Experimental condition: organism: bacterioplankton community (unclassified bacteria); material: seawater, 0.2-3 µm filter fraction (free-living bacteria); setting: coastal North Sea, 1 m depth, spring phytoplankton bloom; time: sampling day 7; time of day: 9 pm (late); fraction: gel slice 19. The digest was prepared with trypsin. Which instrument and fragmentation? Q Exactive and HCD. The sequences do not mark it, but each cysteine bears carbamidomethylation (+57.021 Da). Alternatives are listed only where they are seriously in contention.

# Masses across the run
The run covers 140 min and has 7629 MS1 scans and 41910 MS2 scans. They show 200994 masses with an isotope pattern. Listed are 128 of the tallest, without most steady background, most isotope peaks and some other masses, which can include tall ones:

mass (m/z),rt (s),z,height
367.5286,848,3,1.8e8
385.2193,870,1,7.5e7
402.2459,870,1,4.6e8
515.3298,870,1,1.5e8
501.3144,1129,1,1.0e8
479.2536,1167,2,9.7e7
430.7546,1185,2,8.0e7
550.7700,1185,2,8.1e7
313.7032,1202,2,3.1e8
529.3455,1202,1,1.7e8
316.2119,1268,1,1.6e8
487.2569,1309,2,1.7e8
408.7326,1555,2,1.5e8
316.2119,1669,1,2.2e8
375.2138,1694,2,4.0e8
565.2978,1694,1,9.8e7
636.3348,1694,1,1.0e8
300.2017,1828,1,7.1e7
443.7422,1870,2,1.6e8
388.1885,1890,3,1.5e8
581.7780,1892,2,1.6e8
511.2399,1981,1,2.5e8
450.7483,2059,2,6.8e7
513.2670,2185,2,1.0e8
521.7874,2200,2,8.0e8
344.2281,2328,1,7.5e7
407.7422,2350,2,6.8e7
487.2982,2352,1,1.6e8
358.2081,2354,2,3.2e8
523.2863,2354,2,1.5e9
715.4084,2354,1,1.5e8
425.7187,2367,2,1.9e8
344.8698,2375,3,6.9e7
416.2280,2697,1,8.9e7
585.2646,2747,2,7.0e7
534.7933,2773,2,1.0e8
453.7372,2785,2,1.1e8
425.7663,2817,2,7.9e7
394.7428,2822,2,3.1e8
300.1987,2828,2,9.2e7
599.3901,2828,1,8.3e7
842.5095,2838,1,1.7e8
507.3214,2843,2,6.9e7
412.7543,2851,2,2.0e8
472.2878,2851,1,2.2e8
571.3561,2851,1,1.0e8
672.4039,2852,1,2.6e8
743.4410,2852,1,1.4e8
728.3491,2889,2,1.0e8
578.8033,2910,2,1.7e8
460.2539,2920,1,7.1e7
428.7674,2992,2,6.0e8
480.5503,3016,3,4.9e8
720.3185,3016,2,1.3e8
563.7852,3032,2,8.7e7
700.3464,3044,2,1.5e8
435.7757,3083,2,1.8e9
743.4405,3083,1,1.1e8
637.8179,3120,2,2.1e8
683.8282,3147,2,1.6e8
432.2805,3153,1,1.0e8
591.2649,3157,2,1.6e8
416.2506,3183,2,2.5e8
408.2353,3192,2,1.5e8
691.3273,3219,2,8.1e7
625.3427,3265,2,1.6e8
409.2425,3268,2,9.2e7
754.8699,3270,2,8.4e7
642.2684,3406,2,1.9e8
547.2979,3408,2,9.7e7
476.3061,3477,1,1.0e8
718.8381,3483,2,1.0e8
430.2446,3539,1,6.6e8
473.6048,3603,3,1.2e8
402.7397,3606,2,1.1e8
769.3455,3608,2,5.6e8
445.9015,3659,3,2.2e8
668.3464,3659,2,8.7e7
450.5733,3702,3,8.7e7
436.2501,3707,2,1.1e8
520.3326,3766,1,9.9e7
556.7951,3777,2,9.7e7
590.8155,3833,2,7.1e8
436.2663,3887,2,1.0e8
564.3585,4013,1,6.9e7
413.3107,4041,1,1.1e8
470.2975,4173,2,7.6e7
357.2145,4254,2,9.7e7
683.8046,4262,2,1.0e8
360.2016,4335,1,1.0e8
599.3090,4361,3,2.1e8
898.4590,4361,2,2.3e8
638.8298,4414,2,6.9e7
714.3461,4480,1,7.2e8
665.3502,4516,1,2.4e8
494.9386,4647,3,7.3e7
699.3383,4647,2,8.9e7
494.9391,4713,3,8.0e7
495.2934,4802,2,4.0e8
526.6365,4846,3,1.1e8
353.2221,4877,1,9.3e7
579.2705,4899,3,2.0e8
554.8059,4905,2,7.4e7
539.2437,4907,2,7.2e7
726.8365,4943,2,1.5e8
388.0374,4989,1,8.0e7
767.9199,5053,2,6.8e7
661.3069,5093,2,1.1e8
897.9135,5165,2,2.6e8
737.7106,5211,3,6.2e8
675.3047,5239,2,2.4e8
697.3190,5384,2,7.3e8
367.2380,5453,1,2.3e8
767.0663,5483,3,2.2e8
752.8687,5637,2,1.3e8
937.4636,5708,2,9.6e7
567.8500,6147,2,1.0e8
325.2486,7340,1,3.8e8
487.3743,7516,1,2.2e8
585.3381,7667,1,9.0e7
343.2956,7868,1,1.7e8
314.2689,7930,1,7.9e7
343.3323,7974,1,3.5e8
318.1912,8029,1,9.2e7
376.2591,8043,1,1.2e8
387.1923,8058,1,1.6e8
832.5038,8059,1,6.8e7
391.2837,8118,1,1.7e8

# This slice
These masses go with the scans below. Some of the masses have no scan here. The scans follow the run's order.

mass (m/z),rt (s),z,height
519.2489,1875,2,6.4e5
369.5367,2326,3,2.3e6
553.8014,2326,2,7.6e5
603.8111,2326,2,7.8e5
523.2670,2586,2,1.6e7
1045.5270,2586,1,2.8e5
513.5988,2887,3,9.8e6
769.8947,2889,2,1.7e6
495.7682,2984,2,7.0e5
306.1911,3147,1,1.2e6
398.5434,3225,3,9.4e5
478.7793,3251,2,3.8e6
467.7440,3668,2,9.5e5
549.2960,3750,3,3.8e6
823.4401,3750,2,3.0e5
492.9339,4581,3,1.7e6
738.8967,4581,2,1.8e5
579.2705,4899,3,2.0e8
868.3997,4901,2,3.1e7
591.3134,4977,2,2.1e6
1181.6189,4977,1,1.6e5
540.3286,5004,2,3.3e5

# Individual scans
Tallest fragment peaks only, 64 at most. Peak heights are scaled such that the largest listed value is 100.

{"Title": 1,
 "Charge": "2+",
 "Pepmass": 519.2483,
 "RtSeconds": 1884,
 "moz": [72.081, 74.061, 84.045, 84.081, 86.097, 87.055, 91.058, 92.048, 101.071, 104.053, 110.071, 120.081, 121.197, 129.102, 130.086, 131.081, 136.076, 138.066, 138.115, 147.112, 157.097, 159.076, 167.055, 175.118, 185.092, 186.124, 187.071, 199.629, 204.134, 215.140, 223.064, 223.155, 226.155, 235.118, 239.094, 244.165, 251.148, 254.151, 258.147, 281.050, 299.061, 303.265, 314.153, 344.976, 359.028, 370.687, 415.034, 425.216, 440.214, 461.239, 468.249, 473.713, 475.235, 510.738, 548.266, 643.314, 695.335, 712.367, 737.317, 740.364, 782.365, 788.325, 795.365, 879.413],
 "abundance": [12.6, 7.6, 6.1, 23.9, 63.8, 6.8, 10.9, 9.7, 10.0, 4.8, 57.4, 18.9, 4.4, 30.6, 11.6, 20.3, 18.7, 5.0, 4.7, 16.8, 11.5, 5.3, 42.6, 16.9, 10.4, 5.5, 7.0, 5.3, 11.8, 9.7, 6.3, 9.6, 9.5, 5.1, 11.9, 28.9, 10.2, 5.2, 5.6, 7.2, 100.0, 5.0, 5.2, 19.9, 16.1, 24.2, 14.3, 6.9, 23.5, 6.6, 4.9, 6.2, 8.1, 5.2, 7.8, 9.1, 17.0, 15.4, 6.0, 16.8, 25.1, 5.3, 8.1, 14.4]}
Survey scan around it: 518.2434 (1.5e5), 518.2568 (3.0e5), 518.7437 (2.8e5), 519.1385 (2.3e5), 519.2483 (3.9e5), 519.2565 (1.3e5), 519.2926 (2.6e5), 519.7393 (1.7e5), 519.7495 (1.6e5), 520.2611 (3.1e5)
What each peak is: 147.11 is y1 +K, 204.13 is y2 +G, 461.24 is y4 +EQ, 548.27 is y5 +S, 695.34 is y6 +F, 782.37 is y7 +S, 879.41 is y8 +P, 440.21 is y8(2+), 159.08 is b2 +SA, 129.10 is y1-H2O, 130.09 is y1-NH3, 186.12 is y2-H2O, 131.08 is a2, 510.74 is prec-NH3(2+), 84.05 is imm. E-H2O, 84.08 is imm. K-NH3, 101.07 is imm. Q, 120.08 is imm. F
Matches: {"SAPSFSEQGK": "almost certain"}

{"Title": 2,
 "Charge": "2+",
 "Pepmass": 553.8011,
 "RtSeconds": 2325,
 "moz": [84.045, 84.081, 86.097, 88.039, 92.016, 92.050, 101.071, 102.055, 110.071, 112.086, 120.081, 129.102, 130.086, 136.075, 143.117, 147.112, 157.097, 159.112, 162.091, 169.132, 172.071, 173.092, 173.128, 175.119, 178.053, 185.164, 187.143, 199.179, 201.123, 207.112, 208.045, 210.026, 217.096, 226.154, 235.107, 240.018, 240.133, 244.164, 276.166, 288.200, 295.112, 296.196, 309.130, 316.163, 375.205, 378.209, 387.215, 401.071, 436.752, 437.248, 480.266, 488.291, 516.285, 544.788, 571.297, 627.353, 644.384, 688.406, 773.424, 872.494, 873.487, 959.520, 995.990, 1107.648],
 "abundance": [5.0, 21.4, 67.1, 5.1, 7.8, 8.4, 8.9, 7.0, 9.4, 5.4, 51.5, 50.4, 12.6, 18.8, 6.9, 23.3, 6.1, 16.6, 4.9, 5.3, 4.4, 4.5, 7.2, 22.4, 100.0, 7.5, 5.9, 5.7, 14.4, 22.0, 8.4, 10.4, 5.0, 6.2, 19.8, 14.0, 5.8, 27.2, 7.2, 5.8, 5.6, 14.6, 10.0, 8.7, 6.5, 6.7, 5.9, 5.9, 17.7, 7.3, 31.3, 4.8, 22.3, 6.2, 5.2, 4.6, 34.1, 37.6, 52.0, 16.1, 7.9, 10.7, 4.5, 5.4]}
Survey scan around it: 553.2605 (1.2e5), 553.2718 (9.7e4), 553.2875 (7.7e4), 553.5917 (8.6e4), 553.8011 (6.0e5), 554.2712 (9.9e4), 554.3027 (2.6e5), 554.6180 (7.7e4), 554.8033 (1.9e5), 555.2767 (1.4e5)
What each peak is: 175.12 is y1 +R, 288.20 is y2 +L, 516.29 is y4 +NN, 644.38 is y5 +K, 773.42 is y6 +E, 387.22 is y6(2+), 872.49 is y7 +V, 436.75 is y7(2+), 959.52 is y8 +S, 480.27 is y8(2+), 235.11 is b2 +FS, 627.35 is y5-NH3, 378.21 is y6-H2O(2+), 217.10 is b2-H2O, 316.16 is b3-H2O, 207.11 is a2, 544.79 is prec-H2O(2+), 84.05 is imm. E-H2O, 84.08 is imm. K-NH3, 86.10 is imm. L/I, 102.06 is imm. E, 112.09 is imm. R-NH3, 120.08 is imm. F
Matches: {"FSVEKNNLR": "almost certain"}

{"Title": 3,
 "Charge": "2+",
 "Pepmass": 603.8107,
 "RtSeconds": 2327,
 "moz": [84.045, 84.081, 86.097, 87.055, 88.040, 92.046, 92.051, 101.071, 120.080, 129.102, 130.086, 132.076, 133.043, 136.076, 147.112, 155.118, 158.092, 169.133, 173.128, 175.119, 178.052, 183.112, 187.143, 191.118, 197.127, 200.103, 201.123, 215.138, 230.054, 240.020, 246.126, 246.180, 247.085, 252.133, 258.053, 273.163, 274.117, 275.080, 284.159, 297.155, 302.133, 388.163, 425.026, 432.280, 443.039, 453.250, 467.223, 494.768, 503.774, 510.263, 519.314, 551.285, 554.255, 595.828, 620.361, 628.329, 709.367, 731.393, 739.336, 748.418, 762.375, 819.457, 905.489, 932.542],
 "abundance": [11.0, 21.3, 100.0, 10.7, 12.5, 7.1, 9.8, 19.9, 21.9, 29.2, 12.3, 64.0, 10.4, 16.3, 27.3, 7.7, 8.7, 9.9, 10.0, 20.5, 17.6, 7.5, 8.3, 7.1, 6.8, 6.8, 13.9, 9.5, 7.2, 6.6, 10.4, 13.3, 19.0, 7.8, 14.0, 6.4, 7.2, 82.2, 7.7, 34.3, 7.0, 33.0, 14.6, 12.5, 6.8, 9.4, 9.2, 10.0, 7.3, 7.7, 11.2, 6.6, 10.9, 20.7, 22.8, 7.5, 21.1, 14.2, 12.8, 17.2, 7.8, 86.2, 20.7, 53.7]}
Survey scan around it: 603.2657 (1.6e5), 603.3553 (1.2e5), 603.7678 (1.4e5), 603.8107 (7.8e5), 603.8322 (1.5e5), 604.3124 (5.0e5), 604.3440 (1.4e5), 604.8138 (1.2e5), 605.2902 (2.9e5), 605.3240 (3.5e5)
What each peak is: 147.11 is y1 +K, 246.18 is y2 +V, 432.28 is y4 +SV, 519.31 is y5 +S, 620.36 is y6 +T, 748.42 is y7 +Q, 819.46 is y8 +A, 932.54 is y9 +I, 275.08 is b2 +NC, 388.16 is b3 +I, 129.10 is y1-H2O, 130.09 is y1-NH3, 731.39 is y7-NH3, 258.05 is b2-NH3, 87.06 is a1, 247.09 is a2, 200.10 is AQ internal, 84.05 is imm. Q-NH3, 84.08 is imm. K-NH3, 86.10 is imm. L/I, 101.07 is imm. Q, 133.04 is imm. C(cam)
Matches: {"NCIAQTSSVVK": "almost certain"}

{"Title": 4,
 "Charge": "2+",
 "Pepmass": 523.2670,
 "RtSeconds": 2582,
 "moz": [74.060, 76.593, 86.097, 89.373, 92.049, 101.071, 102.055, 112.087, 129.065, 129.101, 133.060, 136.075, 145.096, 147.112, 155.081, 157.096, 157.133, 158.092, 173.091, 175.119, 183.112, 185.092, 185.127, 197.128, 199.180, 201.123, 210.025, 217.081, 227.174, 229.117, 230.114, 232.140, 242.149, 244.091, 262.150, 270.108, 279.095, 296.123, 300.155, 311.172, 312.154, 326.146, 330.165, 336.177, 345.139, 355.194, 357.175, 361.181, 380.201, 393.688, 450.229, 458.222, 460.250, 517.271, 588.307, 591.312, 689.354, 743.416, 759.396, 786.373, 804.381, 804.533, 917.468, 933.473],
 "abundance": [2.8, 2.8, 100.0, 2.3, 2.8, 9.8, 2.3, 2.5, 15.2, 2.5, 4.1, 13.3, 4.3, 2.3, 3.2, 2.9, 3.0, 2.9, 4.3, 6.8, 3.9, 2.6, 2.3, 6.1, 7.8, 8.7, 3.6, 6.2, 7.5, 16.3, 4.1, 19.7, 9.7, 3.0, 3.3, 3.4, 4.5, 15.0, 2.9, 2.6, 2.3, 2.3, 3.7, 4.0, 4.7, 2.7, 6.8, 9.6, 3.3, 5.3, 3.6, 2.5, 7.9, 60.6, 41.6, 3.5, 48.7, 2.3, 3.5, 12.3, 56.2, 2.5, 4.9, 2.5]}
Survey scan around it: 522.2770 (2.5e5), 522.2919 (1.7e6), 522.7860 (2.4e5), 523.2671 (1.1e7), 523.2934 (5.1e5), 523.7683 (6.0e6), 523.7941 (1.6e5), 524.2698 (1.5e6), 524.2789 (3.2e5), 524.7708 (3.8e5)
What each peak is: 175.12 is y1 +R, 232.14 is y2 +G, 361.18 is y3 +E, 460.25 is y4 +V, 517.27 is y5 +G, 588.31 is y6 +A, 689.35 is y7 +T, 804.38 is y8 +D, 917.47 is y9 +L, 129.07 is b2 +GA, 242.15 is b3 +L, 357.18 is b4 +D, 458.22 is b5 +T, 158.09 is y1-NH3, 336.18 is y7-H2O(2+), 786.37 is y8-H2O, 393.69 is y8-H2O(2+), 450.23 is y9-H2O(2+), 101.07 is a2, 129.10 is GV-CO internal, 145.10 is TA-CO internal, 155.08 is TA-H2O internal, 157.10 is GV internal, 157.13 is AL-CO internal, 173.09 is TA internal, 185.13 is AL internal, 201.12 is LD-CO internal, 217.08 is DT internal, 229.12 is LD internal, 230.11 is TAG internal, 300.16 is ALD internal, 312.15 is LDT-H2O internal, 330.17 is LDT internal, 345.14 is DTAG internal, 74.06 is imm. T, 86.10 is imm. L/I, 102.06 is imm. E, 112.09 is imm. R-NH3
Matches: {"GALDTAGVEGR": "almost certain"}

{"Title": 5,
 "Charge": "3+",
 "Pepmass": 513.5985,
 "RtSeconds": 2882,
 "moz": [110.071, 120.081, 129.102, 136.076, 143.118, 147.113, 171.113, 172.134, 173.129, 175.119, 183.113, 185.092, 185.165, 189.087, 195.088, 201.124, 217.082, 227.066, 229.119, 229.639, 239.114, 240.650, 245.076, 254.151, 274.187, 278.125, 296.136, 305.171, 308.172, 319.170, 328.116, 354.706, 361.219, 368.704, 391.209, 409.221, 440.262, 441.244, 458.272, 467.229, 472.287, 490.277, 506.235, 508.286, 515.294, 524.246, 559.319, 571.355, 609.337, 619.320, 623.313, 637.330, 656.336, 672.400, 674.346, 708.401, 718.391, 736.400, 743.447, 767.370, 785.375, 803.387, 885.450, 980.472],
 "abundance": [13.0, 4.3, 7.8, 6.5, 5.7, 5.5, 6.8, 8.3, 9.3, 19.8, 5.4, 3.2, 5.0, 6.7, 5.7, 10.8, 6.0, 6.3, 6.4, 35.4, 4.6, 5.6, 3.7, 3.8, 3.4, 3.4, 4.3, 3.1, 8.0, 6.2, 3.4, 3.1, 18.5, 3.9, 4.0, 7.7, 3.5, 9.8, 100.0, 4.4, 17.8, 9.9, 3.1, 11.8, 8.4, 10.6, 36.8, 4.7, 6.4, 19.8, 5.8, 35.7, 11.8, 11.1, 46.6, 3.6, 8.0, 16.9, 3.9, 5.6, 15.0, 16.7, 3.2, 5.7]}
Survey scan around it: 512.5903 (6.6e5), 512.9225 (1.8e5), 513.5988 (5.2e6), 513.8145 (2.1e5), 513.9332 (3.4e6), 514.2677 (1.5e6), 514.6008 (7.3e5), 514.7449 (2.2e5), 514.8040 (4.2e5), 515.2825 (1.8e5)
What each peak is: 175.12 is y1 +R, 274.19 is y2 +V, 361.22 is y3 +S, 458.27 is y4 +P, 229.64 is y4(2+), 559.32 is y5 +T, 674.35 is y6 +D, 803.39 is y7 +E, 171.11 is b2 +IG, 308.17 is b3 +H, 409.22 is b4 +T, 508.29 is b5 +V, 637.33 is b6 +E, 319.17 is b6(2+), 736.40 is b7 +V, 368.70 is b7(2+), 980.47 is b9 +ED, 440.26 is y4-H2O, 441.24 is y4-NH3, 656.34 is y6-H2O, 785.38 is y7-H2O, 391.21 is b4-H2O, 490.28 is b5-H2O, 619.32 is b6-H2O, 718.39 is b7-H2O, 143.12 is a2, 609.34 is a6, 708.40 is a7, 173.13 is TV-CO internal, 183.11 is TV-H2O internal, 185.09 is PS internal, 189.09 is DT-CO internal, 195.09 is GH internal, 201.12 is TV internal, 217.08 is DT internal, 227.07 is ED-H2O internal, 229.12 is VE internal, 239.11 is HT internal, 245.08 is ED internal, 278.13 is GHT-H2O internal, 296.14 is GHT internal, 110.07 is imm. H
Matches: {"IGHTVEVEDTPSVR": "almost certain"}

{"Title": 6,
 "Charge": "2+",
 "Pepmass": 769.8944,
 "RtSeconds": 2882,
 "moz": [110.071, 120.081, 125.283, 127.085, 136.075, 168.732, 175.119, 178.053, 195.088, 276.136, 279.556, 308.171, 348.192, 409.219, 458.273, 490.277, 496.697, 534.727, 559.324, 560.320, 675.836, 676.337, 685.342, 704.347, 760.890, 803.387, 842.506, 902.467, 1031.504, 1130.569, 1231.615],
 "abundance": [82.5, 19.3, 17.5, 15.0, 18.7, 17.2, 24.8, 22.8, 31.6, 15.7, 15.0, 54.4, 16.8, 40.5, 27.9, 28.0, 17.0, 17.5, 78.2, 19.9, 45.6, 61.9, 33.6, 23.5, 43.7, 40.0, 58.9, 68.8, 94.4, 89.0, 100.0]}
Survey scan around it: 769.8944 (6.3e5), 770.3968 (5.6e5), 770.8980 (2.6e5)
The same neutral mass as scan 5, in a different charge state and at about the same time. Shared peaks include scan 5's b3, b4, y1, y4, y5 and y7.
What each peak is: 175.12 is y1 +R, 458.27 is y4 +PSV, 559.32 is y5 +T, 803.39 is y7 +ED, 902.47 is y8 +V, 1031.50 is y9 +E, 1130.57 is y10 +V, 1231.62 is y11 +T, 308.17 is b3 +IGH, 409.22 is b4 +T, 675.84 is y12-H2O(2+), 704.35 is y13-H2O(2+), 490.28 is b5-H2O, 760.89 is prec-H2O(2+), 195.09 is GH internal, 110.07 is imm. H, 676.34 is y12-H2O(2+) 13C
Matches: {"IGHTVEVEDTPSVR": "almost certain"}

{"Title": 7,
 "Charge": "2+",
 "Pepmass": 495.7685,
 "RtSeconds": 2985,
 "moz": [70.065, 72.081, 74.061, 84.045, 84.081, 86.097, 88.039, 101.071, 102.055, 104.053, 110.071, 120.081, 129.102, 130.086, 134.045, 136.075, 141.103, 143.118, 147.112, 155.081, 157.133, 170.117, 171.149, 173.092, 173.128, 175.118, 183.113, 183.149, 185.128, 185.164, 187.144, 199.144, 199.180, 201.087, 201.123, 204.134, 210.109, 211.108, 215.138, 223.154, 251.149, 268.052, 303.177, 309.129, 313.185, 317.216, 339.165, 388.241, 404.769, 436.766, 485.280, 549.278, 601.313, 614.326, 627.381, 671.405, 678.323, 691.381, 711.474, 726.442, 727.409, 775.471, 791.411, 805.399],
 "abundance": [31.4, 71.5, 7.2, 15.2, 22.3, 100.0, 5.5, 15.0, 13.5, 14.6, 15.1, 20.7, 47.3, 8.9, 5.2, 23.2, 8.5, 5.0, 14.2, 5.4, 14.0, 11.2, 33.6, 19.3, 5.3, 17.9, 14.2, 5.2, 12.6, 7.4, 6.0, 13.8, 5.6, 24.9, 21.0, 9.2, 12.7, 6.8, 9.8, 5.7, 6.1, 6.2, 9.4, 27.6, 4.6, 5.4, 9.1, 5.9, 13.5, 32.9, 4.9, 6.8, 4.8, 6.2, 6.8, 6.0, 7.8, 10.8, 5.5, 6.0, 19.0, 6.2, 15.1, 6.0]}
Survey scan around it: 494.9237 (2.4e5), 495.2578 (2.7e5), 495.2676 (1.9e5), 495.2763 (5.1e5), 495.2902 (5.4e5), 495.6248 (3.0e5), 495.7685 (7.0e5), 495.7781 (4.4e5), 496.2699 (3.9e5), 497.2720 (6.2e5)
What each peak is: 147.11 is y1 +K, 204.13 is y2 +G, 317.22 is y3 +I, 691.38 is y7, 201.09 is b2 +AE, 129.10 is y1-H2O, 130.09 is y1-NH3, 627.38 is y7-CH4SO, 339.17 is b4-H2O, 173.09 is a2, 72.08 is imm. V, 84.05 is imm. E-H2O, 84.08 is imm. K-NH3, 86.10 is imm. L/I, 102.06 is imm. E, 104.05 is imm. M
Matches: {"AEVGM[Oxidation]GLIGK": "more likely than not"}

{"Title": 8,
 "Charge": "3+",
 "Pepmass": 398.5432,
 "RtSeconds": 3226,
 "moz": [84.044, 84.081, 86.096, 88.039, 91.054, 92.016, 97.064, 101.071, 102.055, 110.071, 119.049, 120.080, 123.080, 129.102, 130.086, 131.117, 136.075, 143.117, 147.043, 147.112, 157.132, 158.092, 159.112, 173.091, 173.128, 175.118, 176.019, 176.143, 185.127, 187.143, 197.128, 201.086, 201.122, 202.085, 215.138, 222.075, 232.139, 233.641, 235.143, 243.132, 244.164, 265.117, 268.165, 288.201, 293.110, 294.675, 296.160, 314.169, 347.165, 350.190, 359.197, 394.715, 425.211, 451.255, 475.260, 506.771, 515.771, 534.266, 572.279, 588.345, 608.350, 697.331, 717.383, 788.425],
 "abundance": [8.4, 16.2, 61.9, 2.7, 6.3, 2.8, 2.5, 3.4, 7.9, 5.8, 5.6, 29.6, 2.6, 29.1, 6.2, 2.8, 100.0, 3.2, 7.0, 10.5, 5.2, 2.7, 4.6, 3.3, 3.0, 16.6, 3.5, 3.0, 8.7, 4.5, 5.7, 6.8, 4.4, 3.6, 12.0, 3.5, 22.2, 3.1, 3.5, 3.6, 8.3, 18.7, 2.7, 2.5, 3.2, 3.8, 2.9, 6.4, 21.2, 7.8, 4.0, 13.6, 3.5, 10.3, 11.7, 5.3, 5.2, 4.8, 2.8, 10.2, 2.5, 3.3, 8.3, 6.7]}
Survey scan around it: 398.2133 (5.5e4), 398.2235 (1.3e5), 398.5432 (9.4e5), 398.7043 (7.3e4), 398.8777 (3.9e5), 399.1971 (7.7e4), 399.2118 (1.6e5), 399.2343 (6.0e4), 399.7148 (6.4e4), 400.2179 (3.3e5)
What each peak is: 175.12 is y1 +R, 232.14 is y2 +G, 347.17 is y3 +N[Deamidated], 475.26 is y4 +K, 588.35 is y5 +L, 294.68 is y5(2+), 717.38 is y6 +E, 359.20 is y6(2+), 788.43 is y7 +A, 394.72 is y7(2+), 451.26 is y8(2+) +L, 515.77 is y9(2+) +E, 293.11 is b2 +YE, 158.09 is y1-NH3, 350.19 is y6-H2O(2+), 506.77 is y9-H2O(2+), 265.12 is a2, 157.13 is LA-CO internal, 173.09 is AE-CO internal, 185.13 is LA internal, 201.09 is AE internal, 215.14 is EL-CO internal, 243.13 is EL internal, 296.16 is ELA-H2O internal, 314.17 is ELA internal, 84.04 is imm. E-H2O, 84.08 is imm. K-NH3, 86.10 is imm. L/I, 102.06 is imm. E, 136.08 is imm. Y
Matches: {"YELAELKN[Deamidated]GR": "almost certain"}

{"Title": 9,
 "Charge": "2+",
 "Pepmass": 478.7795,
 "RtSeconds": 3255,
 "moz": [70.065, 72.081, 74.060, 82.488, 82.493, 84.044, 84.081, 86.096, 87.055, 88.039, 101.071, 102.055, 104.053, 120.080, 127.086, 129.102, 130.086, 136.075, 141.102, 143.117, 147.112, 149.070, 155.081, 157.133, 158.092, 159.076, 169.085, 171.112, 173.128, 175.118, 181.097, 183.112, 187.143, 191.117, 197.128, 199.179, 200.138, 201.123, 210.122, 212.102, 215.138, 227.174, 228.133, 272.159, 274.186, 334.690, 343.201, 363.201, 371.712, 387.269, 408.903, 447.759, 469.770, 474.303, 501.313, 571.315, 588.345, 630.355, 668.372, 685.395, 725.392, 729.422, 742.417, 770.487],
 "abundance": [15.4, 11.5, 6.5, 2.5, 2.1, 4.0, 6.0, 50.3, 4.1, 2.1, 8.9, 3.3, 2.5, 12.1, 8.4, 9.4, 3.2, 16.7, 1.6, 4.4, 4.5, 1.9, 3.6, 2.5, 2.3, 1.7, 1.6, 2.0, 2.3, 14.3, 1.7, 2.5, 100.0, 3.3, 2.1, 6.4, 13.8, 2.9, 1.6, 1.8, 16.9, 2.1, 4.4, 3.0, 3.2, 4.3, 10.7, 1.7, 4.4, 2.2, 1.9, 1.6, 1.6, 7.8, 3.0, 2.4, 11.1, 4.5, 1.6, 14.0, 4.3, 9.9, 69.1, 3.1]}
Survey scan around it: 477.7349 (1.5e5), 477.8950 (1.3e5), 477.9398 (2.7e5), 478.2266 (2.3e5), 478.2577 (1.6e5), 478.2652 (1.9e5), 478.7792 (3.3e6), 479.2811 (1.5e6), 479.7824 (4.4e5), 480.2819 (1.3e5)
What each peak is: 175.12 is y1 +R, 274.19 is y2 +V, 387.27 is y3 +L, 474.30 is y4 +S, 588.35 is y5 +N, 685.40 is y6 +P, 343.20 is y6(2+), 742.42 is y7 +G, 371.71 is y7(2+), 215.14 is b2 +TI, 272.16 is b3 +G, 158.09 is y1-NH3, 571.32 is y5-NH3, 668.37 is y6-NH3, 334.69 is y6-NH3(2+), 725.39 is y7-NH3, 363.20 is y7-NH3(2+), 197.13 is b2-H2O, 74.06 is a1, 187.14 is a2, 469.77 is prec-H2O(2+), 127.09 is GP-CO internal, 143.12 is IG-CO internal, 155.08 is GP internal, 171.11 is IG internal, 173.13 is SL-CO internal, 183.11 is SL-H2O internal, 201.12 is SL internal, 212.10 is PN internal, 70.07 is imm. P, 72.08 is imm. V, 86.10 is imm. L/I, 87.06 is imm. N
Matches: {"TIGPNSLVR": "almost certain"}

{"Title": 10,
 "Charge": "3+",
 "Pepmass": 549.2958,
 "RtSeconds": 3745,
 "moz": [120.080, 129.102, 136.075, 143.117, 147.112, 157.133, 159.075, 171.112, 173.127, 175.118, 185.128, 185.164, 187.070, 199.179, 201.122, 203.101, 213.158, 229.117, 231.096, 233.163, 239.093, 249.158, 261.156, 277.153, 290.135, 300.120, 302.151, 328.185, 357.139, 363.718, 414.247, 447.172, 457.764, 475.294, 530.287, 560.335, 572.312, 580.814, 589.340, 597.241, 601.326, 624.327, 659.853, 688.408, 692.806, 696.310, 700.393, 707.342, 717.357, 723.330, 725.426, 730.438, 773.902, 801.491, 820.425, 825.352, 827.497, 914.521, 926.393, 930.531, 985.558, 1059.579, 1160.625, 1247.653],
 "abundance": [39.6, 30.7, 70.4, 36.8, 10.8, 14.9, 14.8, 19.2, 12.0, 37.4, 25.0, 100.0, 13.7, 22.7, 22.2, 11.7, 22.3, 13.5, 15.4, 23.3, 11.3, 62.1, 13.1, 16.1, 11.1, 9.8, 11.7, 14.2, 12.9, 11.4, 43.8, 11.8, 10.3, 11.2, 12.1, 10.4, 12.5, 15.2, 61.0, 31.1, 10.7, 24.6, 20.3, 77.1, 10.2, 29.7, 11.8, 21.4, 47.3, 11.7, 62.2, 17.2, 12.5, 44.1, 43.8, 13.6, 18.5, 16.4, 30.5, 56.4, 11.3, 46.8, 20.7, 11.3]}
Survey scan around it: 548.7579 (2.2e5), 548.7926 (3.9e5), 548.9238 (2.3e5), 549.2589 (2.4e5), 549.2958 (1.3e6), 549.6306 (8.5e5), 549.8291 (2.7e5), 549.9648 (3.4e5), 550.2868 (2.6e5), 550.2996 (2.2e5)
What each peak is: 175.12 is y1 +R, 475.29 is y4 +TAK, 589.34 is y5 +N, 688.41 is y6 +V, 801.49 is y7 +I, 930.53 is y8 +E, 1059.58 is y9 +Q[Deamidated], 530.29 is y9(2+), 1160.63 is y10 +T, 580.81 is y10(2+), 1247.65 is y11 +S, 624.33 is y11(2+), 659.85 is y12(2+) +A, 717.36 is y13(2+) +D, 773.90 is y14(2+) +L, 213.16 is b2 +VL, 328.19 is b3 +D, 572.31 is y5-NH3, 185.16 is a2, 447.17 is STQ[Deamidated]E internal
Matches: {"VLDASTQ[Deamidated]EIVNTAKR": "almost certain"}

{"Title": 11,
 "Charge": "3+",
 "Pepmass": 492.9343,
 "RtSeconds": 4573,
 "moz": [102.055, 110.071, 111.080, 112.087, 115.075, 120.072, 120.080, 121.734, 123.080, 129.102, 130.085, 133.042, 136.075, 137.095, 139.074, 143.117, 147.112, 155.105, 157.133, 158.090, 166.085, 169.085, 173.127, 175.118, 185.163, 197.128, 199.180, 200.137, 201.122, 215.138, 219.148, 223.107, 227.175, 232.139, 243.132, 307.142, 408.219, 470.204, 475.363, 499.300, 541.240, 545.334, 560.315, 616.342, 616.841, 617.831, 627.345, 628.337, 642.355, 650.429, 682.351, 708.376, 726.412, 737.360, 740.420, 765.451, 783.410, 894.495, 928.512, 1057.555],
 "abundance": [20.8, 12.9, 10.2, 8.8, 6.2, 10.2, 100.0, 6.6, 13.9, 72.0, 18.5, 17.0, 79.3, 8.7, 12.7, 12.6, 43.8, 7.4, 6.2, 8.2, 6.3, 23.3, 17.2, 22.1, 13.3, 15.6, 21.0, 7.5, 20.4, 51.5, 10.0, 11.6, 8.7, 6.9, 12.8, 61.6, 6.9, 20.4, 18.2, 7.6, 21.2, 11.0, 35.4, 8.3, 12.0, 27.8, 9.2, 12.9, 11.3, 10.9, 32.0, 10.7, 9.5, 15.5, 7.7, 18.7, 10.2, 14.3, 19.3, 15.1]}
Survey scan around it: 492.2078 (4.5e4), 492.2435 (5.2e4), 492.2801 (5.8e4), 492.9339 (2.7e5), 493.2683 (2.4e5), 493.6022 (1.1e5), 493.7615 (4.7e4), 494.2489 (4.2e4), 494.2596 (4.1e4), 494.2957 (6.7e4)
What each peak is: 147.11 is y1 +K, 307.14 is y2 +C, 470.20 is y3 +Y, 541.24 is y4 +A, 737.36 is y6 +PV, 560.32 is y9(2+) +LRI, 617.83 is y10(2+) +D, 682.35 is y11(2+) +E, 243.13 is b2 +LE, 627.35 is b5 +DLR, 740.42 is b6 +I, 129.10 is y1-H2O, 130.09 is y1-NH3, 215.14 is a2, 102.06 is imm. E, 112.09 is imm. R-NH3, 133.04 is imm. C(cam), 136.08 is imm. Y
Matches: {"LEDLRIPVAYCK": "almost certain"}

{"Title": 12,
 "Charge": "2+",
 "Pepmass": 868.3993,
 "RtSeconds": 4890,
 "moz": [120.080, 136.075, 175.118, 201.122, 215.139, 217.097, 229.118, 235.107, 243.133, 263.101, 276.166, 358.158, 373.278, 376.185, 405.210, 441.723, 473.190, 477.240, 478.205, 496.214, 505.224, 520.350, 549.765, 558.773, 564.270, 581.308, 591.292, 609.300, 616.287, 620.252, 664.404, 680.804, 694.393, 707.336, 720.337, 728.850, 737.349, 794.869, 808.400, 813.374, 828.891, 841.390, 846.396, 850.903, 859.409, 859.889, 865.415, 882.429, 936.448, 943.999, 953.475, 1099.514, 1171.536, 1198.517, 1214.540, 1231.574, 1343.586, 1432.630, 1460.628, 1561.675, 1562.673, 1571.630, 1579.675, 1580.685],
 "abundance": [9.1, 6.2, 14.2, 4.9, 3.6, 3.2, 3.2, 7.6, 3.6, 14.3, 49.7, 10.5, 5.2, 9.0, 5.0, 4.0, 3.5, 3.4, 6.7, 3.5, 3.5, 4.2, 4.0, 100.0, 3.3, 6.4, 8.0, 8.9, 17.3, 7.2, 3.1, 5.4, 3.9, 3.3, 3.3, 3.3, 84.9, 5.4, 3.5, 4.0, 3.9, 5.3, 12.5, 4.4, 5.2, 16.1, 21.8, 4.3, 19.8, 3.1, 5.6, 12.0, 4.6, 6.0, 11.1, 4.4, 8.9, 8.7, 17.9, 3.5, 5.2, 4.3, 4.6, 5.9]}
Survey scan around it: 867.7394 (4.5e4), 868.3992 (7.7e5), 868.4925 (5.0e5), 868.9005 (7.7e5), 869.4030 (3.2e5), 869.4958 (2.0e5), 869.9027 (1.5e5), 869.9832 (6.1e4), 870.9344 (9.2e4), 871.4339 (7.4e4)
What each peak is: 175.12 is y1 +R, 276.17 is y2 +T, 405.21 is y3 +E, 882.43 is y7, 441.72 is y7(2+), 953.48 is y8 +A, 477.24 is y8(2+), 558.77 is y9(2+) +Y, 1231.57 is y10 +D, 616.29 is y10(2+), 680.80 is y11(2+) +E, 737.35 is y12(2+) +L, 794.87 is y13(2+) +D, 263.10 is b2 +FD, 376.19 is b3 +L, 505.22 is b4 +E, 620.25 is b5 +D, 1460.63 is b12, 1561.68 is b13 +T, 707.34 is y5-NH3, 808.40 is y6-NH3, 865.42 is y7-NH3, 936.45 is y8-NH3, 1099.51 is y9-NH3, 549.77 is y9-H2O(2+), 1214.54 is y10-NH3, 1343.59 is y11-NH3, 235.11 is a2, 1432.63 is a12, 859.89 is prec-NH3(2+), 201.12 is DL-CO internal, 215.14 is LE-CO internal, 229.12 is DL internal, 243.13 is LE internal, 358.16 is DLE internal, 120.08 is imm. F, 136.08 is imm. Y, 1562.67 is b13 13C
Matches: {"FDLEDYAGTYRETR": "almost certain"}

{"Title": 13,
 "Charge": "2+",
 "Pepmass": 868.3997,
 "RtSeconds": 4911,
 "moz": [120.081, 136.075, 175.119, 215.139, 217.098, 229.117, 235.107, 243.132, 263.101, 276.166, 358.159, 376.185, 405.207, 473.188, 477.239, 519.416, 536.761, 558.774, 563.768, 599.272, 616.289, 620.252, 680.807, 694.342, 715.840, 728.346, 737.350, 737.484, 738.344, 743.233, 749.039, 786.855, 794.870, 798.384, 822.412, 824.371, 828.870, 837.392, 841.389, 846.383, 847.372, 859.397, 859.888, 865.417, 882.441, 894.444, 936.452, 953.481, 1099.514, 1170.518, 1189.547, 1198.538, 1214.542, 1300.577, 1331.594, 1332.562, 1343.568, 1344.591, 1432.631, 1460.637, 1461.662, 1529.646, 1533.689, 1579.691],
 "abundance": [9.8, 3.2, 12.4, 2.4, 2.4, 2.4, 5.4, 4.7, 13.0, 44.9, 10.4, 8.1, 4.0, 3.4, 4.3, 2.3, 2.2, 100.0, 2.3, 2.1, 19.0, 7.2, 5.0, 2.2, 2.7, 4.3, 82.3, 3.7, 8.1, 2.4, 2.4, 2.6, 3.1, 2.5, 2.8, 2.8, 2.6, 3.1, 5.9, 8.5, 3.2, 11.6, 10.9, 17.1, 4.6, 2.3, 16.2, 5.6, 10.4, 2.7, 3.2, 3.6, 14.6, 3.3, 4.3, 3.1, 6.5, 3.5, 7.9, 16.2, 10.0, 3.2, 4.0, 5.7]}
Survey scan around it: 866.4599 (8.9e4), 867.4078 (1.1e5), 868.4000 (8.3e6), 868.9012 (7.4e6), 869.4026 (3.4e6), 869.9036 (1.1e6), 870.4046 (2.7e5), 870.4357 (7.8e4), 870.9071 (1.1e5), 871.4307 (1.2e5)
Same precursor as scan 12 and at about the same time. Shared peaks include scan 12's y7, y8, y8(2+), y9(2+), y10(2+), y11(2+), y12(2+) and y13(2+).
What each peak is: 175.12 is y1 +R, 276.17 is y2 +T, 405.21 is y3 +E, 882.44 is y7, 953.48 is y8 +A, 477.24 is y8(2+), 558.77 is y9(2+) +Y, 616.29 is y10(2+) +D, 680.81 is y11(2+) +E, 737.35 is y12(2+) +L, 794.87 is y13(2+) +D, 263.10 is b2 +FD, 376.19 is b3 +L, 620.25 is b5 +ED, 1331.59 is b11, 1460.64 is b12 +E, 865.42 is y7-NH3, 936.45 is y8-NH3, 1099.51 is y9-NH3, 1214.54 is y10-NH3, 1343.57 is y11-NH3, 728.35 is y12-H2O(2+), 235.11 is a2, 1432.63 is a12, 859.40 is prec-H2O(2+), 859.89 is prec-NH3(2+), 215.14 is LE-CO internal, 229.12 is DL internal, 243.13 is LE internal, 358.16 is DLE internal, 473.19 is DLED internal, 120.08 is imm. F, 136.08 is imm. Y
Matches: {"FDLEDYAGTYRETR": "almost certain"}

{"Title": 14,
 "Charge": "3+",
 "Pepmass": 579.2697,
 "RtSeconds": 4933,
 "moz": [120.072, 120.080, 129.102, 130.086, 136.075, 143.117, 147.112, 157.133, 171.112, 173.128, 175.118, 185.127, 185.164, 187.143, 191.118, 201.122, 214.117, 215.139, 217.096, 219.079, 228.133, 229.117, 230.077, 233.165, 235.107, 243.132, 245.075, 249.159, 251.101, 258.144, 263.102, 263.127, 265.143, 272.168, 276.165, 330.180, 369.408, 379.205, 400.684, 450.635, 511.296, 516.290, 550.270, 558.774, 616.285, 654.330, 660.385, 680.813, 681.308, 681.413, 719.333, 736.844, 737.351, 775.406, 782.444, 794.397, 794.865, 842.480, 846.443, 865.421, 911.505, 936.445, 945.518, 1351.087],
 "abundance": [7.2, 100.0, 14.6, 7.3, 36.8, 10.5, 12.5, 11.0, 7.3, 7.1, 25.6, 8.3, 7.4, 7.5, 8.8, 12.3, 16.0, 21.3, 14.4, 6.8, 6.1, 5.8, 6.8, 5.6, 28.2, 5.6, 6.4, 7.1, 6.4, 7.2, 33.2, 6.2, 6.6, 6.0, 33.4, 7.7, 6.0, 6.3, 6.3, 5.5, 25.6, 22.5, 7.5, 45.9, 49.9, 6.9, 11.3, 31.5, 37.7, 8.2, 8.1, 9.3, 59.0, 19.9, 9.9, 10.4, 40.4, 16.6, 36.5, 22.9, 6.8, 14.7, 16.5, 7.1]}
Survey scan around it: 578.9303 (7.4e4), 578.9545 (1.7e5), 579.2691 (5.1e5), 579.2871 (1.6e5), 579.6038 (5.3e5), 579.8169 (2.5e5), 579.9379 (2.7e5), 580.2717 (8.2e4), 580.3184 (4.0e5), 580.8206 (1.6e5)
The same neutral mass as scan 13, at another charge and at about the same time. Recurring here: scan 13's b2, y1, y2, y9(2+), y10(2+), y11(2+), y12(2+) and y13(2+).
What each peak is: 175.12 is y1 +R, 276.17 is y2 +T, 558.77 is y9(2+), 616.29 is y10(2+) +D, 680.81 is y11(2+) +E, 737.35 is y12(2+) +L, 794.87 is y13(2+) +D, 263.10 is b2 +FD, 865.42 is y7-NH3, 936.45 is y8-NH3, 235.11 is a2, 201.12 is DL-CO internal, 215.14 is LE-CO internal, 229.12 is DL internal, 243.13 is LE internal, 245.08 is ED internal, 120.08 is imm. F, 136.08 is imm. Y, 681.31 is y11(2+) 13C
Matches: {"FDLEDYAGTYRETR": "almost certain"}

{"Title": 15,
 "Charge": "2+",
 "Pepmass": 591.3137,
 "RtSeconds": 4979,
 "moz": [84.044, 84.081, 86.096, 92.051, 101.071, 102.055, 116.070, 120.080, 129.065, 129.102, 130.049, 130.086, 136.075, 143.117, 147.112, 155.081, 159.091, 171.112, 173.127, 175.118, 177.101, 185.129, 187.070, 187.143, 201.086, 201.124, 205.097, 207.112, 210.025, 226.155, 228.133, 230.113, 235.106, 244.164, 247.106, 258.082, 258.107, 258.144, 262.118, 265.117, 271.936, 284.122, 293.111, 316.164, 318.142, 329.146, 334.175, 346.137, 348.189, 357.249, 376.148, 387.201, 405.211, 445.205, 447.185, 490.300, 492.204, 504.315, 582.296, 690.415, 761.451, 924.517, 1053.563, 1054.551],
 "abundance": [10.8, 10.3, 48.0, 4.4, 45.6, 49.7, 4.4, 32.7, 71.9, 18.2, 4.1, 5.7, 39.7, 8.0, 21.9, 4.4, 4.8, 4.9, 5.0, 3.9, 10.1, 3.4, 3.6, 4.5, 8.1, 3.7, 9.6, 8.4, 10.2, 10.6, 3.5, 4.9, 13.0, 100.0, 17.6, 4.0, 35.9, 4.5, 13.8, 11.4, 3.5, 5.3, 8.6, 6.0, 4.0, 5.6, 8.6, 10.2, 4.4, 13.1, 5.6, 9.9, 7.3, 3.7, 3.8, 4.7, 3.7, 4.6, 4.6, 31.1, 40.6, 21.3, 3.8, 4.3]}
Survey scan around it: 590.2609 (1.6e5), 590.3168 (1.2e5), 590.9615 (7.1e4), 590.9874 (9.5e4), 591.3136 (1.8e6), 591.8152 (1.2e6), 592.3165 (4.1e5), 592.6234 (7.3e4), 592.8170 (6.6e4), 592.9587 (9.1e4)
What each peak is: 147.11 is y1 +K, 244.16 is y2 +P, 357.25 is y3 +L, 504.32 is y4 +F, 690.42 is y6 +VS, 761.45 is y7 +A, 924.52 is y8 +Y, 1053.56 is y9 +E, 129.07 is b2 +GA, 258.11 is b3 +E, 492.20 is b5 +YA, 129.10 is y1-H2O, 130.09 is y1-NH3, 226.16 is y2-H2O, 101.07 is a2, 230.11 is a3, 143.12 is AV-CO internal, 171.11 is AV internal, 201.09 is AE internal, 207.11 is YA-CO internal, 235.11 is YA internal, 258.14 is AVS internal, 265.12 is EY-CO internal, 293.11 is EY internal, 334.18 is YAV internal, 348.19 is SFL internal, 405.21 is AVSF internal, 84.04 is imm. E-H2O, 84.08 is imm. K-NH3, 86.10 is imm. L/I, 102.06 is imm. E, 120.08 is imm. F, 136.08 is imm. Y
Matches: {"GAEYAVSFLPK": "almost certain"}

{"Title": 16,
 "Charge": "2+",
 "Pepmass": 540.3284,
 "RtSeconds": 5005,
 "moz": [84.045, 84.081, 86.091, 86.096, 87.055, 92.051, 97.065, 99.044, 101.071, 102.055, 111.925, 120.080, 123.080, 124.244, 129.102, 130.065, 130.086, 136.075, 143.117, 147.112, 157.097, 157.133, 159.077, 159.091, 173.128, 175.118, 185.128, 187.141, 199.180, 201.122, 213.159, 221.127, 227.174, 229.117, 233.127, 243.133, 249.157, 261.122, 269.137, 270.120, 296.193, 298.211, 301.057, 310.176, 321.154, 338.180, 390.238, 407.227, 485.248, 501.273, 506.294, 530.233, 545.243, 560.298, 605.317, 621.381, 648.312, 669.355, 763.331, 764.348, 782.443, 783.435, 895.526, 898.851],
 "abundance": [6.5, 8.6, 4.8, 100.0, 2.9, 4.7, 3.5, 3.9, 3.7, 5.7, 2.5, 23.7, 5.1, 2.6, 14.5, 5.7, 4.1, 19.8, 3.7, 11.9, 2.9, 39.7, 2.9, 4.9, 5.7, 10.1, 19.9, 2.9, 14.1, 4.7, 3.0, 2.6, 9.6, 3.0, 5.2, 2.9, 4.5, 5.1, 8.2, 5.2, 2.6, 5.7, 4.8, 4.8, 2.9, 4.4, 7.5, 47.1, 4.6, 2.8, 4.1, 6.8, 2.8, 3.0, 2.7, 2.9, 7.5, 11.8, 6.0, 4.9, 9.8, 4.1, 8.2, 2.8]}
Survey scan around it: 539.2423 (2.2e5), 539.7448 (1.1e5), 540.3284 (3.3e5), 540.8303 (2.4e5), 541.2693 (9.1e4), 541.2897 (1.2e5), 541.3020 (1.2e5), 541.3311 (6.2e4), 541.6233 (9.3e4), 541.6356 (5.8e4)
What each peak is: 147.11 is y1 +K, 310.18 is y2 +Y, 407.23 is y3 +P, 506.29 is y4 +V, 669.36 is y5 +Y, 782.44 is y6 +L, 895.53 is y7 +I, 185.13 is b2 +AI, 298.21 is b3 +I, 129.10 is y1-H2O, 130.09 is y1-NH3, 157.13 is a2, 199.18 is II-CO internal, 227.17 is II internal, 233.13 is PY-CO internal, 261.12 is PY internal, 390.24 is ILY internal, 84.08 is imm. K-NH3, 86.10 is imm. L/I, 136.08 is imm. Y
Matches: {"AIILYVPYK": "almost certain"}

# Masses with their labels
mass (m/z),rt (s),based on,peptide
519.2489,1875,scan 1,SAPSFSEQGK
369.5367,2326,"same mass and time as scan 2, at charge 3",FSVEKNNLR
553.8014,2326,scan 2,FSVEKNNLR
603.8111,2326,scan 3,NCIAQTSSVVK
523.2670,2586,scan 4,GALDTAGVEGR
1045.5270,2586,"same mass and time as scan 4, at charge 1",GALDTAGVEGR
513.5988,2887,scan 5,IGHTVEVEDTPSVR
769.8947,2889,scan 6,IGHTVEVEDTPSVR
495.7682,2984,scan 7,AEVGM[Oxidation]GLIGK (uncertain)
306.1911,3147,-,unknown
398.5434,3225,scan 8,YELAELKN[Deamidated]GR
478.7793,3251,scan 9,TIGPNSLVR
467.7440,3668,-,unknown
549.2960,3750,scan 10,VLDASTQ[Deamidated]EIVNTAKR
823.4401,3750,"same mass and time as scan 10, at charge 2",VLDASTQ[Deamidated]EIVNTAKR
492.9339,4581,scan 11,LEDLRIPVAYCK
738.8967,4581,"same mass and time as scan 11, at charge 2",LEDLRIPVAYCK
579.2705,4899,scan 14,FDLEDYAGTYRETR
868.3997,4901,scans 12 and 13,FDLEDYAGTYRETR
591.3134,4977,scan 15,GAEYAVSFLPK
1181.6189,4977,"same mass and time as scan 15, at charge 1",GAEYAVSFLPK
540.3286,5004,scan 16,AIILYVPYK